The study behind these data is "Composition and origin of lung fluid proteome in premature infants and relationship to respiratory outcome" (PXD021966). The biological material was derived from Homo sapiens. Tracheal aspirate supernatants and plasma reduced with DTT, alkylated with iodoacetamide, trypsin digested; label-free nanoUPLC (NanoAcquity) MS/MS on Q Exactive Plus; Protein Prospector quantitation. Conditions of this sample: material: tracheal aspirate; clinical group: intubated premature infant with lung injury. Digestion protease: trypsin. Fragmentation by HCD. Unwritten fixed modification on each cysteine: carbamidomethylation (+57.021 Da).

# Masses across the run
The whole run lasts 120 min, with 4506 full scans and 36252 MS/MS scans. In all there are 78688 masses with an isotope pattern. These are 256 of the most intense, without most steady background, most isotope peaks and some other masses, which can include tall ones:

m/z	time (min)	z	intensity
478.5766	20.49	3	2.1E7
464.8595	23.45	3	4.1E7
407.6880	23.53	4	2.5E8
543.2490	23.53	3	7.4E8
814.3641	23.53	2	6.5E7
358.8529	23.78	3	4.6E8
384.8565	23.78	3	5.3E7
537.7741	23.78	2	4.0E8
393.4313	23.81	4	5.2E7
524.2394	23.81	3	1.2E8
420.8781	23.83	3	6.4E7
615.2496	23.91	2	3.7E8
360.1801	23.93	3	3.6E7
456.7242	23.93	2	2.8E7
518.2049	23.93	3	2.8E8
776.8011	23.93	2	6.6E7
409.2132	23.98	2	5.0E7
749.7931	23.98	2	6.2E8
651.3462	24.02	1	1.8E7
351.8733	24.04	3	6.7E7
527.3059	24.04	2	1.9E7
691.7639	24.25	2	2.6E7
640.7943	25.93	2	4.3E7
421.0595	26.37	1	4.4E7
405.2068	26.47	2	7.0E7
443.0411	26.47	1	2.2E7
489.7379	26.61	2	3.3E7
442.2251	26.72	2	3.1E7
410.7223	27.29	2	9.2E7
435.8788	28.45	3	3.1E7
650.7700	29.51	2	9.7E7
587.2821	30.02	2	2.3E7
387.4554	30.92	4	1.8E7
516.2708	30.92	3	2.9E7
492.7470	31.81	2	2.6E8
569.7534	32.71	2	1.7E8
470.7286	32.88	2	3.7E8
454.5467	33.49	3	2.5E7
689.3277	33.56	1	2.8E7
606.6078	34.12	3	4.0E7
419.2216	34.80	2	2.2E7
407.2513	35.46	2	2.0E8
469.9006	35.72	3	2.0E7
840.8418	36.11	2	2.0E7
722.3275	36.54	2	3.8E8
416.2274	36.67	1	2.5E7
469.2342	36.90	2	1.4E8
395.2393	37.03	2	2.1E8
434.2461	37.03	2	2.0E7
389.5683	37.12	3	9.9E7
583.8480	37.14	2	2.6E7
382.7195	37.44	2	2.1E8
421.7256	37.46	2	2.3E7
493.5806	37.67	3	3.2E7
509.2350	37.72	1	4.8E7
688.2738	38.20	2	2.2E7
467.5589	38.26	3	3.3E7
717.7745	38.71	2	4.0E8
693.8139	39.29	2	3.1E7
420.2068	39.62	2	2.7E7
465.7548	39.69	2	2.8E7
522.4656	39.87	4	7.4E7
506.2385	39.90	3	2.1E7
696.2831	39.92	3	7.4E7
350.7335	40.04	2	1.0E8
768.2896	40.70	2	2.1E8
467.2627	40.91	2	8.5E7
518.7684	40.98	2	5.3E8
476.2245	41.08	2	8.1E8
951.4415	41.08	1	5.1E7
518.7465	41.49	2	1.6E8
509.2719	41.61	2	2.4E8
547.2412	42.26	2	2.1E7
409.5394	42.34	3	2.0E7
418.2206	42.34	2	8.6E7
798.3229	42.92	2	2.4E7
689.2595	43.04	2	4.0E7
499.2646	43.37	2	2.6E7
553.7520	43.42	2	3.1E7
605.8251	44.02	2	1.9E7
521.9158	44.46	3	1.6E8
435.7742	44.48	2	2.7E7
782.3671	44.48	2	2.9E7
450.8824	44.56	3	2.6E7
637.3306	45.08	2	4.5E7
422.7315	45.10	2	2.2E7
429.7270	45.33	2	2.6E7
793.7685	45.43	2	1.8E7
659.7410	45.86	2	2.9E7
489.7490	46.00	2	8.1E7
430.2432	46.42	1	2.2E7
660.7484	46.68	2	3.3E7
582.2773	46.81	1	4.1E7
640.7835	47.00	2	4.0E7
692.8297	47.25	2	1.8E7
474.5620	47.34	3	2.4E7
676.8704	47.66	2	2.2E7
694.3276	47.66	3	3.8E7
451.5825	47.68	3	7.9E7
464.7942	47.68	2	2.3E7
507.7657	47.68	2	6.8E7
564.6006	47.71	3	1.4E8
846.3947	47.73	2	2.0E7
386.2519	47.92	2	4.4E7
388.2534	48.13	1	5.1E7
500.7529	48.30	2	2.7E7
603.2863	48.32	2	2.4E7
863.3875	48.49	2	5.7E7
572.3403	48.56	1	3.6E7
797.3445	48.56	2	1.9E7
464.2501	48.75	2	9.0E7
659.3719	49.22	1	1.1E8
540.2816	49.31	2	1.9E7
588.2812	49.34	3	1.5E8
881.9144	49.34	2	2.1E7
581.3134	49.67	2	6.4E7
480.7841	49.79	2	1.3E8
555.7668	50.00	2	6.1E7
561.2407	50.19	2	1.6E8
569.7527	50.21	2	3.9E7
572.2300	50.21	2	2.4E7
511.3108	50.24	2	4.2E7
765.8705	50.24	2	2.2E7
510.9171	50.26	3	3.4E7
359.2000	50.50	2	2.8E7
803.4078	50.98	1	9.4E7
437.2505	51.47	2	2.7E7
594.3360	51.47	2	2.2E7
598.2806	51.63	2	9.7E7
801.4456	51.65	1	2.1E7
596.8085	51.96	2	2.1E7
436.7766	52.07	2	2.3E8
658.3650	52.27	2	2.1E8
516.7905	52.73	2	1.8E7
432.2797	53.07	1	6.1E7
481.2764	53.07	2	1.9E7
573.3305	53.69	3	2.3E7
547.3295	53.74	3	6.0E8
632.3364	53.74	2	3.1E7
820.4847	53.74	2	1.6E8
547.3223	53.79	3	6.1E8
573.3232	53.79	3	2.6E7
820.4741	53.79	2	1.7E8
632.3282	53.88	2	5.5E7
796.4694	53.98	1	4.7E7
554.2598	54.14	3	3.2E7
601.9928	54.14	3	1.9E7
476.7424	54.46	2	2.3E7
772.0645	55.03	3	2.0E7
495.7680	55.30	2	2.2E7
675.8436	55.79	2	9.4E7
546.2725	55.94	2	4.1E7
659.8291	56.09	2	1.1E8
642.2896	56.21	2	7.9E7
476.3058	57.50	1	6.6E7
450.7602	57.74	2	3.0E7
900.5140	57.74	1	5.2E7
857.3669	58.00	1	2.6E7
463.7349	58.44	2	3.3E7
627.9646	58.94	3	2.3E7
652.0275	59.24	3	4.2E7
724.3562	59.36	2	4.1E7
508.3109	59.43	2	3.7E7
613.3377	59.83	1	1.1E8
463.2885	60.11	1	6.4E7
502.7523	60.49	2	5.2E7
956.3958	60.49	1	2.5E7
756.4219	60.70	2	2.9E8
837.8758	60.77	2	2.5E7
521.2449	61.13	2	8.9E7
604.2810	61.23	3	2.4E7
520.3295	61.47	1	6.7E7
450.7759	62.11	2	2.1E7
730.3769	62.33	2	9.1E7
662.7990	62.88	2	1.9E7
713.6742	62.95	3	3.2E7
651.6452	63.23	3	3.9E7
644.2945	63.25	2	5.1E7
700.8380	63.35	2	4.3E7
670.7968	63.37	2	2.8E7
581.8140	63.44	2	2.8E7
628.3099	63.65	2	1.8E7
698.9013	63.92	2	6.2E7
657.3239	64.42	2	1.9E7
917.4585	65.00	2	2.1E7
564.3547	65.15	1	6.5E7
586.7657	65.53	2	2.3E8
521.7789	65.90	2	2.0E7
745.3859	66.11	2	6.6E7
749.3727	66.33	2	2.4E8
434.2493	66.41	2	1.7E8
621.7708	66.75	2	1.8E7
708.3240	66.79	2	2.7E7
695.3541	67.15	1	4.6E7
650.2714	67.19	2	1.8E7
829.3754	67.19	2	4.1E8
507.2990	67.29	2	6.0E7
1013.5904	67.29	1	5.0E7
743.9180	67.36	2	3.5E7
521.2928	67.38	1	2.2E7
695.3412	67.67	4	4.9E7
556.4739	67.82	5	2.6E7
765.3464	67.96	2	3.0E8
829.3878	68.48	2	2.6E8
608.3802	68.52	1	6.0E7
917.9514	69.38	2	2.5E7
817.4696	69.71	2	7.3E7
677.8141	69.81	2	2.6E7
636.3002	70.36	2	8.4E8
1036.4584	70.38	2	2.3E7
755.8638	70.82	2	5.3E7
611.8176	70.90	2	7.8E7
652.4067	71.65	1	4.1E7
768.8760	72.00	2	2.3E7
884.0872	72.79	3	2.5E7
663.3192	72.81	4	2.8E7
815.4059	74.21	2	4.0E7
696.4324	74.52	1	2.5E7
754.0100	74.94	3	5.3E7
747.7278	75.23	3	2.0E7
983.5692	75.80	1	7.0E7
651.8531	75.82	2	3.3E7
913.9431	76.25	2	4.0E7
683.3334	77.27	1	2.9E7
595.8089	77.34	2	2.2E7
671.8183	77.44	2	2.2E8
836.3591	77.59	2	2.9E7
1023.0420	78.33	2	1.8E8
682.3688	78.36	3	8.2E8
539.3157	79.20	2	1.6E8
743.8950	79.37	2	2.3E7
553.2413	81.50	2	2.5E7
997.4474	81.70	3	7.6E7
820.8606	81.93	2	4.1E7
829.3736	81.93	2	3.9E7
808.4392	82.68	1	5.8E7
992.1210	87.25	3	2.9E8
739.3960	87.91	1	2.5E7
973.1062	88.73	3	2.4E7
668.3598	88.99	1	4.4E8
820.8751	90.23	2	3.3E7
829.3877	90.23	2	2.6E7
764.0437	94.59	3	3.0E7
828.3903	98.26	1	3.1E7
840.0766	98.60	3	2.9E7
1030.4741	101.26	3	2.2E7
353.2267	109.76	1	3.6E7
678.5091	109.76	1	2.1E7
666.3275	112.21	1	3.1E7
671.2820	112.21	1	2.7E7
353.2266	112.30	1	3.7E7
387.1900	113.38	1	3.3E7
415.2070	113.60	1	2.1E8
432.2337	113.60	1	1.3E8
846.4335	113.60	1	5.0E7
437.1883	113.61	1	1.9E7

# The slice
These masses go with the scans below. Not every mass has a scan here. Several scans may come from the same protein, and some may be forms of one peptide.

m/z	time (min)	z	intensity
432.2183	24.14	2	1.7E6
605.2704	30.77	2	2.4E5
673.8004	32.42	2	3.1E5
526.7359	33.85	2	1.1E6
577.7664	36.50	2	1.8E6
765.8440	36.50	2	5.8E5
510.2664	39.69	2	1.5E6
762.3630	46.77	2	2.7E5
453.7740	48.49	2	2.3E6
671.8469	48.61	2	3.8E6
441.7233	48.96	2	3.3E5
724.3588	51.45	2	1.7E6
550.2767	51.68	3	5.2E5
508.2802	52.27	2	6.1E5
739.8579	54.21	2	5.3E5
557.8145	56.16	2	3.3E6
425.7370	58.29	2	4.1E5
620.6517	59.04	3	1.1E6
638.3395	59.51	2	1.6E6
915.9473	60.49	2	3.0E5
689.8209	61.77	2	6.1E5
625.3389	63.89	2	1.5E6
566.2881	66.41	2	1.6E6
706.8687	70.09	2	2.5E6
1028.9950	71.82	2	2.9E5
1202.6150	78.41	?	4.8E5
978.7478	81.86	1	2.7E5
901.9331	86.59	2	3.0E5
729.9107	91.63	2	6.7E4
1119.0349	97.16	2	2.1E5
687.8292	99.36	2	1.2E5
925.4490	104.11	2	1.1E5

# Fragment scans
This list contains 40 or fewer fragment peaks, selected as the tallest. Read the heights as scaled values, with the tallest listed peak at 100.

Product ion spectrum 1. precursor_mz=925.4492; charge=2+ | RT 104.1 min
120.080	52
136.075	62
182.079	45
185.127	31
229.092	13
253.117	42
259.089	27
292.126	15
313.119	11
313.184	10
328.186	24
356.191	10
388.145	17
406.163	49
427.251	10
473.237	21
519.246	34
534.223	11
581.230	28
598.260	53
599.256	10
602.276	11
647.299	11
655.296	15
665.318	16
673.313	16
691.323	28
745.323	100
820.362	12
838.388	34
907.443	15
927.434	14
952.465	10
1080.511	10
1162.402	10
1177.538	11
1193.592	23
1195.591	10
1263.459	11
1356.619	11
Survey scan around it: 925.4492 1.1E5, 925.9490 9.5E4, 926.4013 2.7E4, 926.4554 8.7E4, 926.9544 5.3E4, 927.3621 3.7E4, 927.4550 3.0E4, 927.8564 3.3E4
Interpreted peaks:
  182.079 y1
  253.117 y2
  259.089 b2
  406.163 b3
  519.246 b4
  691.323 b6
  838.388 b7
  1193.592 b10
  1356.619 b11
  388.145 b3-H2O
  602.276 b5-H2O
  673.313 b6-H2O
  185.127 int LA
  292.126 int YQ
  313.184 int QLA
  356.191 int LQN
  534.223 int QNYQ
  120.080 immonium F
  136.075 immonium Y
Proposed sequence: EEFLTAFLQNYQLAY (prob. 0.99)
From: IgGFc-binding protein (FCGBP, Q9Y6R7)

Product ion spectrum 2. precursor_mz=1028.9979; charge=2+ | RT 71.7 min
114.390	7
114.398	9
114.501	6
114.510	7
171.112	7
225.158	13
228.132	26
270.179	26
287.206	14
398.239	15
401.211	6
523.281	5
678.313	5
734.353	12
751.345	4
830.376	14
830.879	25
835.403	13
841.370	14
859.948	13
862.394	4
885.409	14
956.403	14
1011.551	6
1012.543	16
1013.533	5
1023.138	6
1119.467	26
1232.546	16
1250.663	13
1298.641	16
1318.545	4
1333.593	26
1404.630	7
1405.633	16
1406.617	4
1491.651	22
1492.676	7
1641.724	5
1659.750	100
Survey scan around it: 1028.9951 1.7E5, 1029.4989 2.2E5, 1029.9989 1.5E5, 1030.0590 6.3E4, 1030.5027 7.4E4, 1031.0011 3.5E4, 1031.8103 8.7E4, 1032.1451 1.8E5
Interpreted peaks:
  401.211 y3
  678.313 y5
  841.370 y6
  956.403 y7
  1119.467 y8
  1232.546 y9
  1333.593 y10
  1404.630 y11
  1491.651 y12
  1659.750 y14
  830.376 y14++
  171.112 b2
  270.179 b3
  398.239 b4
  1641.724 y14-H2O
  885.409 y15-H2O++
  228.132 int VQ
  830.879 y14++ iso1
Proposed sequence: GLVQPASATLYDYYNPER (prob. 0.99)
From: Complement C4-A (C4A, P0C0L4) (or a close relative)

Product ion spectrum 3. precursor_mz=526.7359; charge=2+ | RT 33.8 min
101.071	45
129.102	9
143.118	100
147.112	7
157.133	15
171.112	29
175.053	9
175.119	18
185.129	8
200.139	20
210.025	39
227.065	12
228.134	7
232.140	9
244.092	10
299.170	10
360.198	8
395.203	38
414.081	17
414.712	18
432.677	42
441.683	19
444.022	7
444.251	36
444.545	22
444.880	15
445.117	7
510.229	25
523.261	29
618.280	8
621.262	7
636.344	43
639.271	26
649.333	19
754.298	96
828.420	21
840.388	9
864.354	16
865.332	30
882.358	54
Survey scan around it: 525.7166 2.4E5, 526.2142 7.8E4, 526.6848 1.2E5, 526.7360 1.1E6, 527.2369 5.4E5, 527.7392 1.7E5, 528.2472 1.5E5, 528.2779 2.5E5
Interpreted peaks:
  175.119 y1
  395.203 y3
  510.229 y4
  639.271 y5
  754.298 y6
  882.358 y7
  441.683 y7++
  171.112 b2
  299.170 b3
  621.262 y5-H2O
  864.354 y7-H2O
  865.332 y7-NH3
  432.677 y7-H2O++
  143.118 a2
  244.092 int QD
  101.071 immonium Q
Proposed sequence: GLQDEDGYR (prob. 0.99)
From: Complement C4-A (C4A, P0C0L4) (or a close relative)

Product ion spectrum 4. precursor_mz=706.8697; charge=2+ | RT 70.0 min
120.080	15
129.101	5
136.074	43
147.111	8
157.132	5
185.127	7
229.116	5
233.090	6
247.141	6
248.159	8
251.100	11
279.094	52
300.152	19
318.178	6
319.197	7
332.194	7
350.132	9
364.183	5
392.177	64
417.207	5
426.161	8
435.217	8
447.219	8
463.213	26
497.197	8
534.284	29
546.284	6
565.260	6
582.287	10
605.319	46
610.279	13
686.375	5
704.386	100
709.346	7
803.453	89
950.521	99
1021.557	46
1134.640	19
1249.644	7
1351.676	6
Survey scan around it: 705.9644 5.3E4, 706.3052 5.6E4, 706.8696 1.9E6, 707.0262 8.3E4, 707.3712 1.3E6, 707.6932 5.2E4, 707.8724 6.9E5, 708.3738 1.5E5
Interpreted peaks:
  147.111 y1
  248.159 y2
  319.197 y3
  534.284 y5
  605.319 y6
  704.386 y7
  803.453 y8
  950.521 y9
  1021.557 y10
  1134.640 y11
  279.094 b2
  392.177 b3
  463.213 b4
  610.279 b5
  709.346 b6
  129.101 y1-H2O
  686.375 y7-H2O
  251.100 a2
  364.183 a3
  435.217 a4
  582.287 a5
  157.132 int LA-CO
  185.127 int LA
  229.116 int DL
  247.141 int FV
  300.152 int DLA
  318.178 int AFV
  332.194 int LAF
  447.219 int DLAF
  120.080 immonium F
  136.074 immonium Y
Proposed sequence: YDLAFVVASQATK (prob. 0.99)
From: IgGFc-binding protein (FCGBP, Q9Y6R7)

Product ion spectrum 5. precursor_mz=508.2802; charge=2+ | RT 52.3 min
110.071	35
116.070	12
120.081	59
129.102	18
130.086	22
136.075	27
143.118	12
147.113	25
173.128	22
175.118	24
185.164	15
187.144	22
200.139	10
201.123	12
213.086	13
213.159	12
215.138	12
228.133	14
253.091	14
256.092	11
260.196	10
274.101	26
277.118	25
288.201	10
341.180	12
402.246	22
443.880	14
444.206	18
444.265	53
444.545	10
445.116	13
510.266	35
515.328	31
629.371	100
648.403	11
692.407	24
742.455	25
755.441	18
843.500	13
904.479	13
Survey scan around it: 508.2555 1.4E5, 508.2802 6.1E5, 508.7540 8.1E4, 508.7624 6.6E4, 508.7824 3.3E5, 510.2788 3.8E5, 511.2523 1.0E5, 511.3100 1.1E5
Interpreted peaks:
  175.118 y1
  288.201 y2
  402.246 y3
  515.328 y4
  629.371 y5
  742.455 y6
  843.500 y7
  274.101 b3
  256.092 b3-H2O
  444.206 int DTLN
Proposed sequence: GDTLNLNLR (prob. 0.99)
From: Complement C4-A (C4A, P0C0L4) (or a close relative)

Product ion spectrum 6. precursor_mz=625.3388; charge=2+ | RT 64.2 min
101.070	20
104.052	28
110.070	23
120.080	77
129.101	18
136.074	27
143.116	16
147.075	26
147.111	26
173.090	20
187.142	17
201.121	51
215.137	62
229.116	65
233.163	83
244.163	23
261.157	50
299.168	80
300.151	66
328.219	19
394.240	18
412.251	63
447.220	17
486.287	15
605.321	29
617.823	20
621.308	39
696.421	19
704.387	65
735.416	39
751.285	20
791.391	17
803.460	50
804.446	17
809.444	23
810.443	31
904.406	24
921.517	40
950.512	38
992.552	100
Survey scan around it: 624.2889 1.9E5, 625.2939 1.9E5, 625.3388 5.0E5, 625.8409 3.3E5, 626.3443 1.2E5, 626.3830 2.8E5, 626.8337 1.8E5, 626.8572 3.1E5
Compared with scan 4, the neutral mass is about 163.06 Da lighter. Recurring here: scan 4's y1, y6, y7 and y8. Shifted by that mass: that scan's b3 to 229.116 (b2 here), b4 to 300.151 (b3 here), b5 to 447.220 (b4 here).
Interpreted peaks:
  147.111 y1
  605.321 y6
  704.387 y7
  803.460 y8
  229.116 b2
  300.151 b3
  447.220 b4
  129.101 y1-H2O
  201.121 a2
  101.070 immonium Q
  120.080 immonium F
Proposed sequence: DLAFVVASQATK (prob. 0.99)
From: IgGFc-binding protein (FCGBP, Q9Y6R7)

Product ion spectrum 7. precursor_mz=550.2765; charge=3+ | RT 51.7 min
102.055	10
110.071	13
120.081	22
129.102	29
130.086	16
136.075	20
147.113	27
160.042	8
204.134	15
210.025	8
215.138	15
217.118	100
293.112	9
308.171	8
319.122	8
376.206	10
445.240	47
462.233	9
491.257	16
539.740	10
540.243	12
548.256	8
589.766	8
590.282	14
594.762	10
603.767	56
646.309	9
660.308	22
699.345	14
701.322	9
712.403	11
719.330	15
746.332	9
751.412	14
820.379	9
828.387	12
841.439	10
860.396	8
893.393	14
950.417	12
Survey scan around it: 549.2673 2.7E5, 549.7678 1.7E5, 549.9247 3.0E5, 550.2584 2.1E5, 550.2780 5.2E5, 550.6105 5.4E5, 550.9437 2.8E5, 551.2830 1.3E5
Interpreted peaks:
  217.118 y2
  539.740 b9++
  603.767 b10++
  660.308 b11++
  102.055 y1-H2O
  594.762 b10-H2O++
  110.071 immonium H
  540.243 b9++ iso1
Proposed sequence: HTTCNHVVEQLLPT (prob. 0.60) or none of these (prob. 0.40)
From: IgGFc-binding protein (FCGBP, Q9Y6R7), if the peptide is right

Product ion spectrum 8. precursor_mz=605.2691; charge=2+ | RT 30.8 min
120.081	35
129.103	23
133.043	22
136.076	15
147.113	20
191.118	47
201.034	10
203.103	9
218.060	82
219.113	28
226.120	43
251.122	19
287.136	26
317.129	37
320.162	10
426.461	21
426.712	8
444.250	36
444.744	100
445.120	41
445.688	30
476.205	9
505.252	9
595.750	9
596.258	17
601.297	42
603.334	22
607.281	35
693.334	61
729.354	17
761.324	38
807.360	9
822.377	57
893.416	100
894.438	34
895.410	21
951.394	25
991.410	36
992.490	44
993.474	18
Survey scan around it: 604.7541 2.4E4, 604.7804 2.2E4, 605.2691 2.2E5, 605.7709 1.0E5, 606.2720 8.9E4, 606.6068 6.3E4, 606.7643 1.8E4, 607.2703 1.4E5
Interpreted peaks:
  505.252 y4
  693.334 y6
  822.377 y7
  893.416 y8
  992.490 y9
  218.060 b2
  317.129 b3
  596.258 parent-H2O++
  133.043 immonium C(cam)
Proposed sequence: GCVAESTAVCR (prob. 0.99)
From: IgGFc-binding protein (FCGBP, Q9Y6R7)

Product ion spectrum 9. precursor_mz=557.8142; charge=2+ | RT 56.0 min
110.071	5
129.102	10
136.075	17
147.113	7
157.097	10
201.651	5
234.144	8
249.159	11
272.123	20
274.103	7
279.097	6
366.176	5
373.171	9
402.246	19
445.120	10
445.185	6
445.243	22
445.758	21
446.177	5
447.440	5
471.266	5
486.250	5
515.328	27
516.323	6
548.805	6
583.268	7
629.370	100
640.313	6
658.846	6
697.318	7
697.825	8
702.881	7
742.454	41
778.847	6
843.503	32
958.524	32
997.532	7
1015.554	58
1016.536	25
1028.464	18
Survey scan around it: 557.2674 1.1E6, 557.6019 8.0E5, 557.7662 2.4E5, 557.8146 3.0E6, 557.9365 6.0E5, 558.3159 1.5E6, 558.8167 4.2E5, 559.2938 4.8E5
Compared with scan 5, the neutral mass is about 99.07 Da heavier. The peaks in common include scan 5's y3, y4, y5, y6 and y7. Moved by the same mass: that scan's b3 to 373.171 (b4 here).
Interpreted peaks:
  402.246 y3
  515.328 y4
  629.370 y5
  742.454 y6
  843.503 y7
  958.524 y8
  1015.554 y9
  157.097 b2
  272.123 b3
  373.171 b4
  486.250 b5
  997.532 y9-H2O
  583.268 b6-NH3
  129.102 a2
  548.805 parent-H2O++
  274.103 int GDT
Proposed sequence: VGDTLNLNLR (prob. 0.99)
From: Complement C4-A (C4A, P0C0L4) (or a close relative)

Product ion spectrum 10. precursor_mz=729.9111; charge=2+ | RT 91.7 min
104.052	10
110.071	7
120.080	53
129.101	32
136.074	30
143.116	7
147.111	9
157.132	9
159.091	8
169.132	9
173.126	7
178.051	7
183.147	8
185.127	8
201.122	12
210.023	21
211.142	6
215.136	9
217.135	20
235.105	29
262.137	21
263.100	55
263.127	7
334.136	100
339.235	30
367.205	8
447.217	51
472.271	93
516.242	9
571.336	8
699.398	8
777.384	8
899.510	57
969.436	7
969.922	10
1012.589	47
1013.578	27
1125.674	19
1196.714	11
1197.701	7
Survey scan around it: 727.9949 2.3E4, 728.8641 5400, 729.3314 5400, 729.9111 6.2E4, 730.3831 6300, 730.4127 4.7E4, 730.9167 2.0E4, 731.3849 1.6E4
Interpreted peaks:
  262.137 y2
  472.271 y4
  571.336 y5
  699.398 y6
  899.510 y8
  1012.589 y9
  1125.674 y10
  1196.714 y11
  263.100 b2
  334.136 b3
  447.217 b4
  235.105 a2
  157.132 int AL-CO
  173.126 int LS-CO
  183.147 int PL-CO
  185.127 int AL
  201.122 int LS
  211.142 int PL
  339.235 int PLK
  120.080 immonium F
Proposed sequence: DFALLSLQVPLKD (prob. 0.99)
From: Complement C4-A (C4A, P0C0L4) (or a close relative)

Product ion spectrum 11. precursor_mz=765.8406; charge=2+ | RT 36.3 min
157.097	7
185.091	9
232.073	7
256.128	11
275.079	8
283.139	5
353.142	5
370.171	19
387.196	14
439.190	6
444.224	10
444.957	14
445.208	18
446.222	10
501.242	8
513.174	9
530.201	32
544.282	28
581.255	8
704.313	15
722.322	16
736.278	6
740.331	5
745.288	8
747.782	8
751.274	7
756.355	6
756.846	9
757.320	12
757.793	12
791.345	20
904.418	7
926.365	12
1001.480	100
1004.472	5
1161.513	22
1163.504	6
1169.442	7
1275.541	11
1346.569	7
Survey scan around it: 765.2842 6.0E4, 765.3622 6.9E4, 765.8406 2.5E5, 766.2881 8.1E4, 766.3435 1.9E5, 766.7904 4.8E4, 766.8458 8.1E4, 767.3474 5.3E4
Interpreted peaks:
  544.282 y5
  704.313 y6
  791.345 y7
  904.418 y8
  1001.480 y9
  501.242 y9++
  1161.513 y10
  581.255 y10++
  1275.541 y11
  1346.569 y12
  722.322 y13++
  185.091 b2
  256.128 b3
  370.171 b4
  530.201 b5
  740.331 b7
  353.142 b4-NH3
  513.174 b5-NH3
  157.097 a2
  756.846 parent-H2O++
  757.320 parent-NH3++
  275.079 int NC
  283.139 int PAN
Proposed sequence: SPANCPLSCPANSR (prob. 0.99)
From: IgGFc-binding protein (FCGBP, Q9Y6R7)

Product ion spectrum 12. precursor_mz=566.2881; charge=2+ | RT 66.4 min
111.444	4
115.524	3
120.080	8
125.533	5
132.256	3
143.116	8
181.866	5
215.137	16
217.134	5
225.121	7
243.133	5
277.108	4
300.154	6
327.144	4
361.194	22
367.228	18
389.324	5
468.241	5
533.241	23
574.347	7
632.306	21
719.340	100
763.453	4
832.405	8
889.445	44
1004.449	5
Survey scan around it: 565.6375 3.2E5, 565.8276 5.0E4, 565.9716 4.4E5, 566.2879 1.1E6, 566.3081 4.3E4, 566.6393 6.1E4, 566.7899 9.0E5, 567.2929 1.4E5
Interpreted peaks:
  361.194 y2
  533.241 y4
  632.306 y5
  719.340 y6
  889.445 y8
  243.133 b2
  300.154 b3
  225.121 b2-H2O
  215.137 a2
Proposed sequence: ELGISVGDWR (prob. 0.99)
From: IgGFc-binding protein (FCGBP, Q9Y6R7)

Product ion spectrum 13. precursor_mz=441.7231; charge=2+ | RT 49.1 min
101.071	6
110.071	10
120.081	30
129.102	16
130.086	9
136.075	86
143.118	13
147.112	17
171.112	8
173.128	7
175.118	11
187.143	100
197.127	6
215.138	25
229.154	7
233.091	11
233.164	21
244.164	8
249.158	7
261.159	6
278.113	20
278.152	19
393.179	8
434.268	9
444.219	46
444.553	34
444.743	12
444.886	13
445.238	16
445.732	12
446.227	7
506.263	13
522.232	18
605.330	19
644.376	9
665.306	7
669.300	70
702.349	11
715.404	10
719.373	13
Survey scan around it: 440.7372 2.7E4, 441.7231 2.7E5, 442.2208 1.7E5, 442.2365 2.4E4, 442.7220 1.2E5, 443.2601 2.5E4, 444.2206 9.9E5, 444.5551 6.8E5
Interpreted peaks:
  147.112 y1
  278.152 y2
  393.179 y3
  506.263 y4
  605.330 y5
  719.373 y6
  278.113 b2
  129.102 y1-H2O
  130.086 y1-NH3
  702.349 y6-NH3
  136.075 immonium Y
Proposed sequence: YNVLDMK (prob. 0.99)
From: Complement C4-A (C4A, P0C0L4) (or a close relative)

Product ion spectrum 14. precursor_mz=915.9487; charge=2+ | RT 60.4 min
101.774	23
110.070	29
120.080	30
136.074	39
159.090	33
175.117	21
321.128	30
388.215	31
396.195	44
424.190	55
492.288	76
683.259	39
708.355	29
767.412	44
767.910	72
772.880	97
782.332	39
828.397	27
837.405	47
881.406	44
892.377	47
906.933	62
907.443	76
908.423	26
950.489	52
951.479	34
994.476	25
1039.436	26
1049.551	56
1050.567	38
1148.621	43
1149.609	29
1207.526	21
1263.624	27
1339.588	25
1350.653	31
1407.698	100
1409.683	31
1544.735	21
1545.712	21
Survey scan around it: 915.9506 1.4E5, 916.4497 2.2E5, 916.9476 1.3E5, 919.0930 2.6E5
Interpreted peaks:
  175.117 y1
  492.288 y4
  708.355 y6
  837.405 y7
  950.489 y8
  1049.551 y9
  1148.621 y10
  1407.698 y13
  1544.735 y14
  772.880 y14++
  424.190 b4
  683.259 b7
  782.332 b8
  881.406 b9
  994.476 b10
  1339.588 b13
  828.397 y15-NH3++
  396.195 a4
  906.933 parent-H2O++
  907.443 parent-NH3++
  110.070 immonium H
  120.080 immonium F
Proposed sequence: ASQHGSDVVIETDFGLR (prob. 0.99)
From: IgGFc-binding protein (FCGBP, Q9Y6R7)

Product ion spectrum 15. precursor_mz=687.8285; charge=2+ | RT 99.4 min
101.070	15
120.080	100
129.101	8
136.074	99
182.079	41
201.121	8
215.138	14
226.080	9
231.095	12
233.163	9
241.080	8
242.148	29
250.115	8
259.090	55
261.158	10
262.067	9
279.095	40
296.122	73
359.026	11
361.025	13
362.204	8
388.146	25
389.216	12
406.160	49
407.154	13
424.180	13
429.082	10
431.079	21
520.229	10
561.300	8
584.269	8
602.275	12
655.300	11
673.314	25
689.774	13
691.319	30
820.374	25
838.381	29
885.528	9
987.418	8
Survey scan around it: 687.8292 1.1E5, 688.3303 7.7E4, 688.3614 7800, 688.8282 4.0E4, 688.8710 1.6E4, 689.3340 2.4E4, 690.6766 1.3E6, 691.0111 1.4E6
Compared with scan 1, the neutral mass is about 475.24 Da lighter. The peaks in common include scan 1's b2, b3, b6, b7 and y1.
Interpreted peaks:
  182.079 y1
  296.122 y2
  424.180 y3
  259.090 b2
  406.160 b3
  691.319 b6
  838.381 b7
  279.095 y2-NH3
  407.154 y3-NH3
  520.229 y4-NH3
  241.080 b2-H2O
  388.146 b3-H2O
  602.275 b5-H2O
  673.314 b6-H2O
  820.374 b7-H2O
  231.095 a2
  215.138 int LT
  233.163 int FL-CO
  242.148 int LQ
  261.158 int FL
  362.204 int FLT
  389.216 int FLQ
  101.070 immonium Q
  120.080 immonium F
  136.074 immonium Y
Proposed sequence: EEFLTAFLQNY (prob. 0.99)
From: IgGFc-binding protein (FCGBP, Q9Y6R7)

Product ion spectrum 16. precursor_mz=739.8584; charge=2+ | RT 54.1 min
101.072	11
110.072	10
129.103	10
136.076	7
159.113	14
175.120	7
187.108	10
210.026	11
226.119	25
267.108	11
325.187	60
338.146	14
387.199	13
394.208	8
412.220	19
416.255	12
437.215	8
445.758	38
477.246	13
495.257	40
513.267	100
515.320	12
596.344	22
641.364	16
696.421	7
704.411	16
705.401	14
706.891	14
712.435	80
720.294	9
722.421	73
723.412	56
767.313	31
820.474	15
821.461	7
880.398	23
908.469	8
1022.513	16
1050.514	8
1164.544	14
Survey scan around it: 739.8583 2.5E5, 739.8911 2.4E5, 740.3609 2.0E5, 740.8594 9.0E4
Interpreted peaks:
  175.120 y1
  387.199 y3
  767.313 y6
  880.398 y7
  1164.544 y10
  187.108 b2
  159.113 a2
  101.072 immonium Q
  136.076 immonium Y
Proposed sequence: SVQNGLLGCYPDR (prob. 0.90)
From: IgGFc-binding protein (FCGBP, Q9Y6R7)

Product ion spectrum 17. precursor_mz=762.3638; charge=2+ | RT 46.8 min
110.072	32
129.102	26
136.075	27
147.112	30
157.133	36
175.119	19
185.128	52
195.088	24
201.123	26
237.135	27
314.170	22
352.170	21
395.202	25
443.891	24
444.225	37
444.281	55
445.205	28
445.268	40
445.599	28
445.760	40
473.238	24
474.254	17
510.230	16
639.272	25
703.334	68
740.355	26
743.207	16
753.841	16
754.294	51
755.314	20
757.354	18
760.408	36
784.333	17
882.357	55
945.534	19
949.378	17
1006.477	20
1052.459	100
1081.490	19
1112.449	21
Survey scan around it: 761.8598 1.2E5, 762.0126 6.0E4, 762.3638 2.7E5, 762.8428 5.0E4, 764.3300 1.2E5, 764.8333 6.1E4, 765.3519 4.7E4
Interpreted peaks:
  175.119 y1
  395.202 y3
  510.230 y4
  639.272 y5
  754.294 y6
  882.357 y7
  1052.459 y9
  185.128 b2
  314.170 b3
  157.133 a2
  136.075 immonium Y
Proposed sequence: ALERGLQDEDGYR via the M+2 peak (prob. 0.99)
From: Complement C4-A (C4A, P0C0L4) (or a close relative)

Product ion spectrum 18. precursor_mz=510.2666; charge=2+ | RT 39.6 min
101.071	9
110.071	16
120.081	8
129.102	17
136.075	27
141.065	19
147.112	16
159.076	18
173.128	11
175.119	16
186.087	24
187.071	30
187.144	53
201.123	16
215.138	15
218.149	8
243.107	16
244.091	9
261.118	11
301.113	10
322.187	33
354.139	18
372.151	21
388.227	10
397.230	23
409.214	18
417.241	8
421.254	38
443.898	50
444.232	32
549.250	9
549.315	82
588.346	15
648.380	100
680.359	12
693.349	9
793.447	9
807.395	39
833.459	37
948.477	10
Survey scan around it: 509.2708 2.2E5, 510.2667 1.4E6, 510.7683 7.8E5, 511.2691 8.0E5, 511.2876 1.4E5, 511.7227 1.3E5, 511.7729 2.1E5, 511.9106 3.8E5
Interpreted peaks:
  175.119 y1
  322.187 y2
  421.254 y3
  549.315 y4
  648.380 y5
  833.459 y7
  948.477 y8
  187.071 b2
  244.091 b3
  372.151 b4
  354.139 b4-H2O
  159.076 a2
  186.087 int GQ
  301.113 int DGQ
  101.071 immonium Q
  120.081 immonium F
Proposed sequence: ADGQVQVFR (prob. 0.99)
From: IgGFc-binding protein (FCGBP, Q9Y6R7)

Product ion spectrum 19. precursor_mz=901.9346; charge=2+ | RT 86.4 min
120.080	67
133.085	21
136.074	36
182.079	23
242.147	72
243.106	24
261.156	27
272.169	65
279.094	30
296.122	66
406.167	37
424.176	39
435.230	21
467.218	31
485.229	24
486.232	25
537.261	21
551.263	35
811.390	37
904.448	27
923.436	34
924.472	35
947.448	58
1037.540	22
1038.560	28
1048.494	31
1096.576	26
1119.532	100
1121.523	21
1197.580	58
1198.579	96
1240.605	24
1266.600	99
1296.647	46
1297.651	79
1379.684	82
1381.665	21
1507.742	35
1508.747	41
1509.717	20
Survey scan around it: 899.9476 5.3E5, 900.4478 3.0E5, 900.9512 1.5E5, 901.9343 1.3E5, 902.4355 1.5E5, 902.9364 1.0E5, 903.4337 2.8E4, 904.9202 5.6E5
Compared with scan 15, the neutral mass is about 428.21 Da heavier. Shared peaks include scan 15's y1, y2 and y3. Shifted by that mass: that scan's b6 to 1119.532 (b10 here), b7 to 1266.600 (b11 here).
Interpreted peaks:
  182.079 y1
  296.122 y2
  424.176 y3
  537.261 y4
  947.448 b8
  1048.494 b9
  1119.532 b10
  1266.600 b11
  1379.684 b12
  1507.742 b13
  811.390 b14++
  279.094 y2-NH3
  406.167 y3-H2O
  551.263 b10-H2O++
  242.147 int LQ
  243.106 int QN
  261.156 int FL
  120.080 immonium F
  136.074 immonium Y
  1508.747 b13 iso1
Proposed sequence: NTGREEFLTAFLQNY (prob. 0.99)
From: IgGFc-binding protein (FCGBP, Q9Y6R7)

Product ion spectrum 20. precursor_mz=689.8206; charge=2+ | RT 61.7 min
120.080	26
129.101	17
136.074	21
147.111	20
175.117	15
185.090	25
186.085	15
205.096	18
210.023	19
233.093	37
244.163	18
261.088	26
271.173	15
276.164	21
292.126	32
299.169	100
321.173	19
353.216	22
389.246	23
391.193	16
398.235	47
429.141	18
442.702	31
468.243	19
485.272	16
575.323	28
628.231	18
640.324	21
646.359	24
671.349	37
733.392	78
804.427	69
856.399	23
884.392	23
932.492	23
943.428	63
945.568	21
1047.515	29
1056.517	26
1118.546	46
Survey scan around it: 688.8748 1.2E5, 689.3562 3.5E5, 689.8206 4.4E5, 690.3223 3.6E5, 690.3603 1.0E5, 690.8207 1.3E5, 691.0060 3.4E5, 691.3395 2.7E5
Interpreted peaks:
  175.117 y1
  276.164 y2
  389.246 y3
  575.323 y4
  646.359 y5
  733.392 y6
  804.427 y7
  932.492 y8
  1047.515 y9
  1118.546 y10
  261.088 b2
  429.141 b4-H2O
  628.231 b6-H2O
  233.093 a2
Proposed sequence: EMADQASAWLTR (prob. 0.99)
From: Complement C4-A (C4A, P0C0L4)

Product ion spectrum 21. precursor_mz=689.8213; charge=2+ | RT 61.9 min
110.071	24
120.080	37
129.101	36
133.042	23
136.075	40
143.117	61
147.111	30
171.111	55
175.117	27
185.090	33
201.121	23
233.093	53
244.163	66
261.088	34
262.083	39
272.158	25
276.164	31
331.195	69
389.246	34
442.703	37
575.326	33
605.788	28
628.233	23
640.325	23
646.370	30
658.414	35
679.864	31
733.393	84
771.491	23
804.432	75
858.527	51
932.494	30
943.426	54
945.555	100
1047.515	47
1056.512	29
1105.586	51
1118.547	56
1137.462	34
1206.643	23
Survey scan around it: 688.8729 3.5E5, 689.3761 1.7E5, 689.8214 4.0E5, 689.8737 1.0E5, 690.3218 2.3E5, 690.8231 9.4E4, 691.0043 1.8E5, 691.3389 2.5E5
The same precursor as scan 20 and at about the same time. Recurring here: that scan's y3, y4, y5, y6, y7, y8, y9 and y10.
Interpreted peaks:
  175.117 y1
  276.164 y2
  389.246 y3
  575.326 y4
  646.370 y5
  733.393 y6
  804.432 y7
  932.494 y8
  1047.515 y9
  1118.547 y10
  261.088 b2
  628.233 b6-H2O
  233.093 a2
Proposed sequence: EMADQASAWLTR (prob. 0.99)
From: Complement C4-A (C4A, P0C0L4)

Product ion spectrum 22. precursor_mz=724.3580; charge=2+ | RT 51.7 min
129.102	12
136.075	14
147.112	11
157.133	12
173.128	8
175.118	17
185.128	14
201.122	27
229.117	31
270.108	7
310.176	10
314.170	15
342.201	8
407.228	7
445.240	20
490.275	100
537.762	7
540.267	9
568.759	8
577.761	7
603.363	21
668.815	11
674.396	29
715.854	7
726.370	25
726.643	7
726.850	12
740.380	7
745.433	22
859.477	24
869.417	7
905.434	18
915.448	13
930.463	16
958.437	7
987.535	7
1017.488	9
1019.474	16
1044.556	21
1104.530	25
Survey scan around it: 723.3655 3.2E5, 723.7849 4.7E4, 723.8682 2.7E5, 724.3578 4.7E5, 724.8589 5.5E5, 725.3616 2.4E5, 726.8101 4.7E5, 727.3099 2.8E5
Interpreted peaks:
  175.118 y1
  490.275 y4
  603.363 y5
  674.396 y6
  745.433 y7
  859.477 y8
  987.535 y9
  1044.556 y10
  958.437 b10
  129.102 a2
  157.133 int AL-CO
  185.128 int AL
Proposed sequence: VGSCGQNAALPAFR (prob. 0.99)
From: IgGFc-binding protein (FCGBP, Q9Y6R7)

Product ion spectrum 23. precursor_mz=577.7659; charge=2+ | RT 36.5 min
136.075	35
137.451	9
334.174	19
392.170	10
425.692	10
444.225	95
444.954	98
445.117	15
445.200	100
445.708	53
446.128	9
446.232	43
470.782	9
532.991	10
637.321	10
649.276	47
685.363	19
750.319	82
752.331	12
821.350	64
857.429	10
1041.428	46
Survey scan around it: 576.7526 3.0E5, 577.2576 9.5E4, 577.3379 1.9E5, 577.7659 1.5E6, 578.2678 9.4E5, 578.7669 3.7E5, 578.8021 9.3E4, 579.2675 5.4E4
Interpreted peaks:
  392.170 y3
  649.276 y6
  750.319 y7
  821.350 y8
  1041.428 y10
  334.174 b3
  136.075 immonium Y
Proposed sequence: IGYATAADCGR (prob. 0.99)
From: IgGFc-binding protein (FCGBP, Q9Y6R7)

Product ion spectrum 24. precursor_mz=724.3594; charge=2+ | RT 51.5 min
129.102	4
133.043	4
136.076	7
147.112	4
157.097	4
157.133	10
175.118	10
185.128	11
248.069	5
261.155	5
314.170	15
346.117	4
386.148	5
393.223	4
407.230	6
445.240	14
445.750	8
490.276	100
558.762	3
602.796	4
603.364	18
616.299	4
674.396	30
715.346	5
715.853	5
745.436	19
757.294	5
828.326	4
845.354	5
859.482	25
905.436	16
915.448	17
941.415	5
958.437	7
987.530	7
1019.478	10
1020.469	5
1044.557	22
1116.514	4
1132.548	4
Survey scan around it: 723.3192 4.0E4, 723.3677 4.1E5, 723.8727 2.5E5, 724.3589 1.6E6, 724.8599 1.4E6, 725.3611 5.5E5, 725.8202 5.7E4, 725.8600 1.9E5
Same precursor as scan 22 and at about the same time. Recurring here: that scan's y1, y4, y5, y6, y7, y8, y9 and y10.
Interpreted peaks:
  175.118 y1
  393.223 y3
  490.276 y4
  603.364 y5
  674.396 y6
  745.436 y7
  859.482 y8
  987.530 y9
  1044.557 y10
  602.796 y11++
  157.097 b2
  845.354 b9
  958.437 b10
  386.148 b4-H2O
  757.294 b8-NH3
  828.326 b9-NH3
  941.415 b10-NH3
  129.102 a2
  715.346 parent-H2O++
  157.133 int AL-CO
  185.128 int AL
  248.069 int SC
  346.117 int CGQ
  133.043 immonium C(cam)
  715.853 parent-H2O++ iso1
Proposed sequence: VGSCGQNAALPAFR (prob. 0.99)
From: IgGFc-binding protein (FCGBP, Q9Y6R7)

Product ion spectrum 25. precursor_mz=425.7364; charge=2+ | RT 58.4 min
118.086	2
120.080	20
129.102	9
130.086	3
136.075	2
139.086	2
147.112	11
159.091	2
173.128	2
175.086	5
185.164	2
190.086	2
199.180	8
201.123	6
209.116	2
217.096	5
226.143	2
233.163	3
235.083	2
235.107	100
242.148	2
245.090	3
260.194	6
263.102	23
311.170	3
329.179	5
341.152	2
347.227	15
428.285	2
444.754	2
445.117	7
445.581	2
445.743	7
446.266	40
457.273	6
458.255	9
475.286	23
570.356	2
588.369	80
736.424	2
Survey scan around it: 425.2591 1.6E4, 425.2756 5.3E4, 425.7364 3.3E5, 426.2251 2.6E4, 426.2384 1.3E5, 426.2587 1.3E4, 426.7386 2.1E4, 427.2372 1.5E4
Interpreted peaks:
  147.112 y1
  260.194 y2
  347.227 y3
  475.286 y4
  588.369 y5
  263.102 b2
  129.102 y1-H2O
  130.086 y1-NH3
  457.273 y4-H2O
  458.255 y4-NH3
  570.356 y5-H2O
  245.090 b2-H2O
  235.107 a2
  173.128 int SL-CO
  201.123 int SL
  242.148 int LQ
  311.170 int LQS-H2O
  329.179 int LQS
  120.080 immonium F
Proposed sequence: DFLQSLK (prob. 0.99)
From: Alpha-2-antiplasmin (SERPINF2, P08697)

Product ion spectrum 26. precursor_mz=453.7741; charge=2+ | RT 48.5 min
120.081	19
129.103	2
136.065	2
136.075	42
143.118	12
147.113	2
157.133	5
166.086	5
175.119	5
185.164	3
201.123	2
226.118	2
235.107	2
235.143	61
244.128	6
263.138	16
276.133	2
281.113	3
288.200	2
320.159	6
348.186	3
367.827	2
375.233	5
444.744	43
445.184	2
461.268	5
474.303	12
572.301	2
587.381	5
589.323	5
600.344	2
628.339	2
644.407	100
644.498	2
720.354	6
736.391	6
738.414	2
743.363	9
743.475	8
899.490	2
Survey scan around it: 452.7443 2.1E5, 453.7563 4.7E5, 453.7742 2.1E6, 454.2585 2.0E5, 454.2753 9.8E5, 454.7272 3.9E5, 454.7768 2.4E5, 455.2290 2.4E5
Interpreted peaks:
  175.119 y1
  375.233 y3
  474.303 y4
  587.381 y5
  644.407 y6
  743.475 y7
  263.138 b2
  320.159 b3
  235.143 a2
  201.123 int VT
  136.075 immonium Y
Proposed sequence: YVGLVTVR (prob. 0.99)
From: IgGFc-binding protein (FCGBP, Q9Y6R7)

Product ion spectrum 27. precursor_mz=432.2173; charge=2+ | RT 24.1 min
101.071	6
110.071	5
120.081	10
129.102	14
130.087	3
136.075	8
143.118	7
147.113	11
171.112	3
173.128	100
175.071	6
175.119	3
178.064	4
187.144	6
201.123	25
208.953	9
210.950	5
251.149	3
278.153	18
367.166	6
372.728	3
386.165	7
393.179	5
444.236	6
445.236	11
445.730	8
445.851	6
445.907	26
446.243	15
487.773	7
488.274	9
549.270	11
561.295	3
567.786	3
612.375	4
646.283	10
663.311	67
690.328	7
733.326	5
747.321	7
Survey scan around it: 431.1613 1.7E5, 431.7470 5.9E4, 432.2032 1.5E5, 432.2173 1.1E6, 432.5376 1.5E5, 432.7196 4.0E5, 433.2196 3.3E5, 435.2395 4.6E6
Interpreted peaks:
  147.113 y1
  278.153 y2
  393.179 y3
  549.270 y5
  663.311 y6
  201.123 b2
  129.102 y1-H2O
  130.087 y1-NH3
  646.283 y6-NH3
  173.128 a2
  386.165 int NGVD
Proposed sequence: TVNGVDMK (prob. 0.99)
From: IgGFc-binding protein (FCGBP, Q9Y6R7)

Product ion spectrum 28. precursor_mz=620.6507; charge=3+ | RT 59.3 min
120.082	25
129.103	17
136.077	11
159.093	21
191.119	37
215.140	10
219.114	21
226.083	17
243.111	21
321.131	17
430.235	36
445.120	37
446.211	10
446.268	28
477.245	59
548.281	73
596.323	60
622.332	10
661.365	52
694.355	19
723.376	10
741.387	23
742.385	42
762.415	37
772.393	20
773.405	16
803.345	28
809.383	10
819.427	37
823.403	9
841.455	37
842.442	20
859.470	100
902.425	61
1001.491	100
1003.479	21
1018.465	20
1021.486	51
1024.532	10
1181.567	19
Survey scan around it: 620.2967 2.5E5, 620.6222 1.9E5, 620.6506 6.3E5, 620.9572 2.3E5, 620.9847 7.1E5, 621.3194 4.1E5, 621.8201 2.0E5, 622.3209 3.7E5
Interpreted peaks:
  477.245 y4
  548.281 y5
  661.365 y6
  762.415 y7
  859.470 y8
  430.235 y8++
  803.345 b7
  902.425 b8
  1001.491 b9
  841.455 y8-H2O
  842.442 y8-NH3
  1181.567 b11-H2O
  215.140 int TL
  136.077 immonium Y
  159.093 immonium W
Proposed sequence: SAWGTHYVVPTLASQSR (prob. 0.90)
From: IgGFc-binding protein (FCGBP, Q9Y6R7)

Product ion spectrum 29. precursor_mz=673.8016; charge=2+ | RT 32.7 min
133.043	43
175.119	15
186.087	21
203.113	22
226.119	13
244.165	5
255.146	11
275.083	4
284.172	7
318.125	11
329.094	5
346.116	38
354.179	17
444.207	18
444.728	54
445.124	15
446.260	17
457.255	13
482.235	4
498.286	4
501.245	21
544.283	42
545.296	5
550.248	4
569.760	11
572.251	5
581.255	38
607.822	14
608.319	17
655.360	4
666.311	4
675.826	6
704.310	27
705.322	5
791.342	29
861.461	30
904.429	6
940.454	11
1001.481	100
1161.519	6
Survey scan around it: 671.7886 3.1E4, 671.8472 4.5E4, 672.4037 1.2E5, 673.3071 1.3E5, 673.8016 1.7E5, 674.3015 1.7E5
Compared with scan 11, this peptide measures about 184.08 Da lighter. The peaks in common include that scan's y5, y6, y7, y8, y9, y9++, y10 and y10++. Moved by the same mass: scan 11's b4 to 186.087 (b2 here), b5 to 346.116 (b3 here).
Interpreted peaks:
  175.119 y1
  544.283 y5
  704.310 y6
  791.342 y7
  904.429 y8
  1001.481 y9
  501.245 y9++
  1161.519 y10
  581.255 y10++
  186.087 b2
  346.116 b3
  444.207 y8-NH3++
  572.251 y10-H2O++
  329.094 b3-NH3
  318.125 a3
  275.083 int NC
  133.043 immonium C(cam)
Proposed sequence: ANCPLSCPANSR (prob. 0.99)
From: IgGFc-binding protein (FCGBP, Q9Y6R7)

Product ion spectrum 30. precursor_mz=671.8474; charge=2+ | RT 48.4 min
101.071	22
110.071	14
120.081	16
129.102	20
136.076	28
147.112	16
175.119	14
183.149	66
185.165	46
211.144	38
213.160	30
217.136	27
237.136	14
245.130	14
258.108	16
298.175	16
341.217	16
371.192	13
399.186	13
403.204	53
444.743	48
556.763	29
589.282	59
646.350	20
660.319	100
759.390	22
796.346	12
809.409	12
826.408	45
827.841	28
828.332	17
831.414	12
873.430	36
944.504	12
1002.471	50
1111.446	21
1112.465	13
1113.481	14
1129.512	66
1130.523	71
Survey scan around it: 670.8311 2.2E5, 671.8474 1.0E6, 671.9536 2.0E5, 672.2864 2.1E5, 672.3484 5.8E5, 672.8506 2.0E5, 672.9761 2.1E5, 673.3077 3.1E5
Interpreted peaks:
  175.119 y1
  403.204 y4
  589.282 y5
  660.319 y6
  759.390 y7
  873.430 y8
  1002.471 y9
  1130.523 y10
  213.160 b2
  341.217 b3
  556.763 y10-H2O++
  185.165 a2
  258.108 int QE
  371.192 int LQE
  101.071 immonium Q
Proposed sequence: VLQENVAWGNGR (prob. 0.99)
From: IgGFc-binding protein (FCGBP, Q9Y6R7)

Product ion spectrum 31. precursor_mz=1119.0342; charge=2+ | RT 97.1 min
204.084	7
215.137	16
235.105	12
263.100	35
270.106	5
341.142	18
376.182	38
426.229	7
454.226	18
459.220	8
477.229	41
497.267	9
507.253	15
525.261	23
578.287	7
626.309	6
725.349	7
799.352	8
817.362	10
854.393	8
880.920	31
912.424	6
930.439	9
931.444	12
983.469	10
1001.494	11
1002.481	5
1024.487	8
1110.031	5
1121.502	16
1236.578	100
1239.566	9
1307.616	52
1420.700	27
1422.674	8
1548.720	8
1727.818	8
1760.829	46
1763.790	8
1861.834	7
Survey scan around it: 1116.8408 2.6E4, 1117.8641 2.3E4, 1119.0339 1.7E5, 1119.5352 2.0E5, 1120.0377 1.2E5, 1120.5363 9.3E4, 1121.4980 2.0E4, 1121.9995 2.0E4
Interpreted peaks:
  507.253 y4
  578.287 y5
  725.349 y6
  854.393 y7
  1236.578 y11
  1307.616 y12
  1420.700 y13
  1760.829 y17
  880.920 y17++
  931.444 y18++
  263.100 b2
  376.182 b3
  477.229 b4
  817.362 b8
  930.439 b9
  1001.494 b10
  459.220 b4-H2O
  799.352 b8-H2O
  983.469 b10-H2O
  235.105 a2
  1110.031 parent-H2O++
  215.137 int LT
  270.106 int PDG
  341.142 int PDGA
  454.226 int PDGAL
  525.261 int PDGALA
Proposed sequence: DFLTPDGALAPDAVEFASSWK (prob. 0.99)
From: IgGFc-binding protein (FCGBP, Q9Y6R7)

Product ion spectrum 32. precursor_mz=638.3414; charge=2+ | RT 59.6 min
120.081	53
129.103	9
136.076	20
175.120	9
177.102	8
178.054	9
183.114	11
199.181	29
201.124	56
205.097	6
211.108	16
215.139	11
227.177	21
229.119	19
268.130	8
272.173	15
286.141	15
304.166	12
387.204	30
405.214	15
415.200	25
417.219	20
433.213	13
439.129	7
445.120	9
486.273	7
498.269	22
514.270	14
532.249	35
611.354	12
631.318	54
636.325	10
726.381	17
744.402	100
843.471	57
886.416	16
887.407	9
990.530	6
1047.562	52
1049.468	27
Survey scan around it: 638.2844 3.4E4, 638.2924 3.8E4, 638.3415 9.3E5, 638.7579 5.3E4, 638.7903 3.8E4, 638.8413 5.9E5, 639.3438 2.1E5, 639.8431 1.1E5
Interpreted peaks:
  175.120 y1
  417.219 y3
  532.249 y4
  631.318 y5
  744.402 y6
  843.471 y7
  1047.562 y9
  229.119 b2
  286.141 b3
  433.213 b4
  211.108 b2-H2O
  268.130 b3-H2O
  415.200 b4-H2O
  514.270 b5-H2O
  201.124 a2
  405.214 a4
  177.102 int GF-CO
  205.097 int GF
  304.166 int VGF
  120.081 immonium F
Proposed sequence: EVGFVLVDNQR (prob. 0.99)
From: IgGFc-binding protein (FCGBP, Q9Y6R7)

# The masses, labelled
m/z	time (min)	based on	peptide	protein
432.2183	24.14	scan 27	TVNGVDMK	FCGBP
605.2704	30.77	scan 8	GCVAESTAVCR	FCGBP
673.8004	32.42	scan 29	ANCPLSCPANSR	FCGBP
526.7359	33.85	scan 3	GLQDEDGYR	C4A (or a close relative)
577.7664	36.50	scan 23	IGYATAADCGR	FCGBP
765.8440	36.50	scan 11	SPANCPLSCPANSR	FCGBP
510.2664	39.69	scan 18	ADGQVQVFR	FCGBP
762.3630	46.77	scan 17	ALERGLQDEDGYR via the M+2 peak	C4A (or a close relative)
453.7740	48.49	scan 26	YVGLVTVR	FCGBP
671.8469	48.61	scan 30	VLQENVAWGNGR	FCGBP
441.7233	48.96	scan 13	YNVLDMK	C4A (or a close relative)
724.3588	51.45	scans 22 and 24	VGSCGQNAALPAFR	FCGBP
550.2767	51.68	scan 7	HTTCNHVVEQLLPT (uncertain)	FCGBP, if the peptide is right
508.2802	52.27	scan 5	GDTLNLNLR	C4A (or a close relative)
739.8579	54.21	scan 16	SVQNGLLGCYPDR	FCGBP
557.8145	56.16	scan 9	VGDTLNLNLR	C4A (or a close relative)
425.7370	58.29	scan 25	DFLQSLK	SERPINF2
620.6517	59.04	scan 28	SAWGTHYVVPTLASQSR	FCGBP
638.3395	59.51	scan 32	EVGFVLVDNQR	FCGBP
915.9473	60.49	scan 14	ASQHGSDVVIETDFGLR	FCGBP
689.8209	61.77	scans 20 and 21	EMADQASAWLTR	C4A
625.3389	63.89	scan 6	DLAFVVASQATK	FCGBP
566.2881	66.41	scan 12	ELGISVGDWR	FCGBP
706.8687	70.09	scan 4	YDLAFVVASQATK	FCGBP
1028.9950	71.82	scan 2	GLVQPASATLYDYYNPER	C4A (or a close relative)
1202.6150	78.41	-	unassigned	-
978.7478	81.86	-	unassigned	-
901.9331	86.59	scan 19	NTGREEFLTAFLQNY	FCGBP
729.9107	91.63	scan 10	DFALLSLQVPLKD	C4A (or a close relative)
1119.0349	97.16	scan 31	DFLTPDGALAPDAVEFASSWK	FCGBP
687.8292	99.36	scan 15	EEFLTAFLQNY	FCGBP
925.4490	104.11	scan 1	EEFLTAFLQNYQLAY	FCGBP

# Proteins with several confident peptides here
- Scans 1, 4, 6, 8, 11, 12, 14, 15, 16, 18, 19, 22, 23, 24, 26, 27, 28, 29, 30, 31 and 32: 20 peptides of IgGFc-binding protein (FCGBP, Q9Y6R7). These scans cover residues 30-48, 246-275, 424-434, 463-473, 527-534, 546-556, 621-641, 727-750, 848-860, 891-904, 956-964, 1293-1304, 1330-1337 and 1349-1365 of its 5405 residues. Scan 7 may belong here too.
- Scans 2, 3, 5, 9, 10, 13, 17, 20 and 21: 8 peptides of Complement C4-A (C4A, P0C0L4). These scans cover residues 81-93, 485-494, 1280-1291, 1384-1390, 1547-1564 and 1601-1613 of its 1744 residues. 7 of the peptides could also come from a close relative.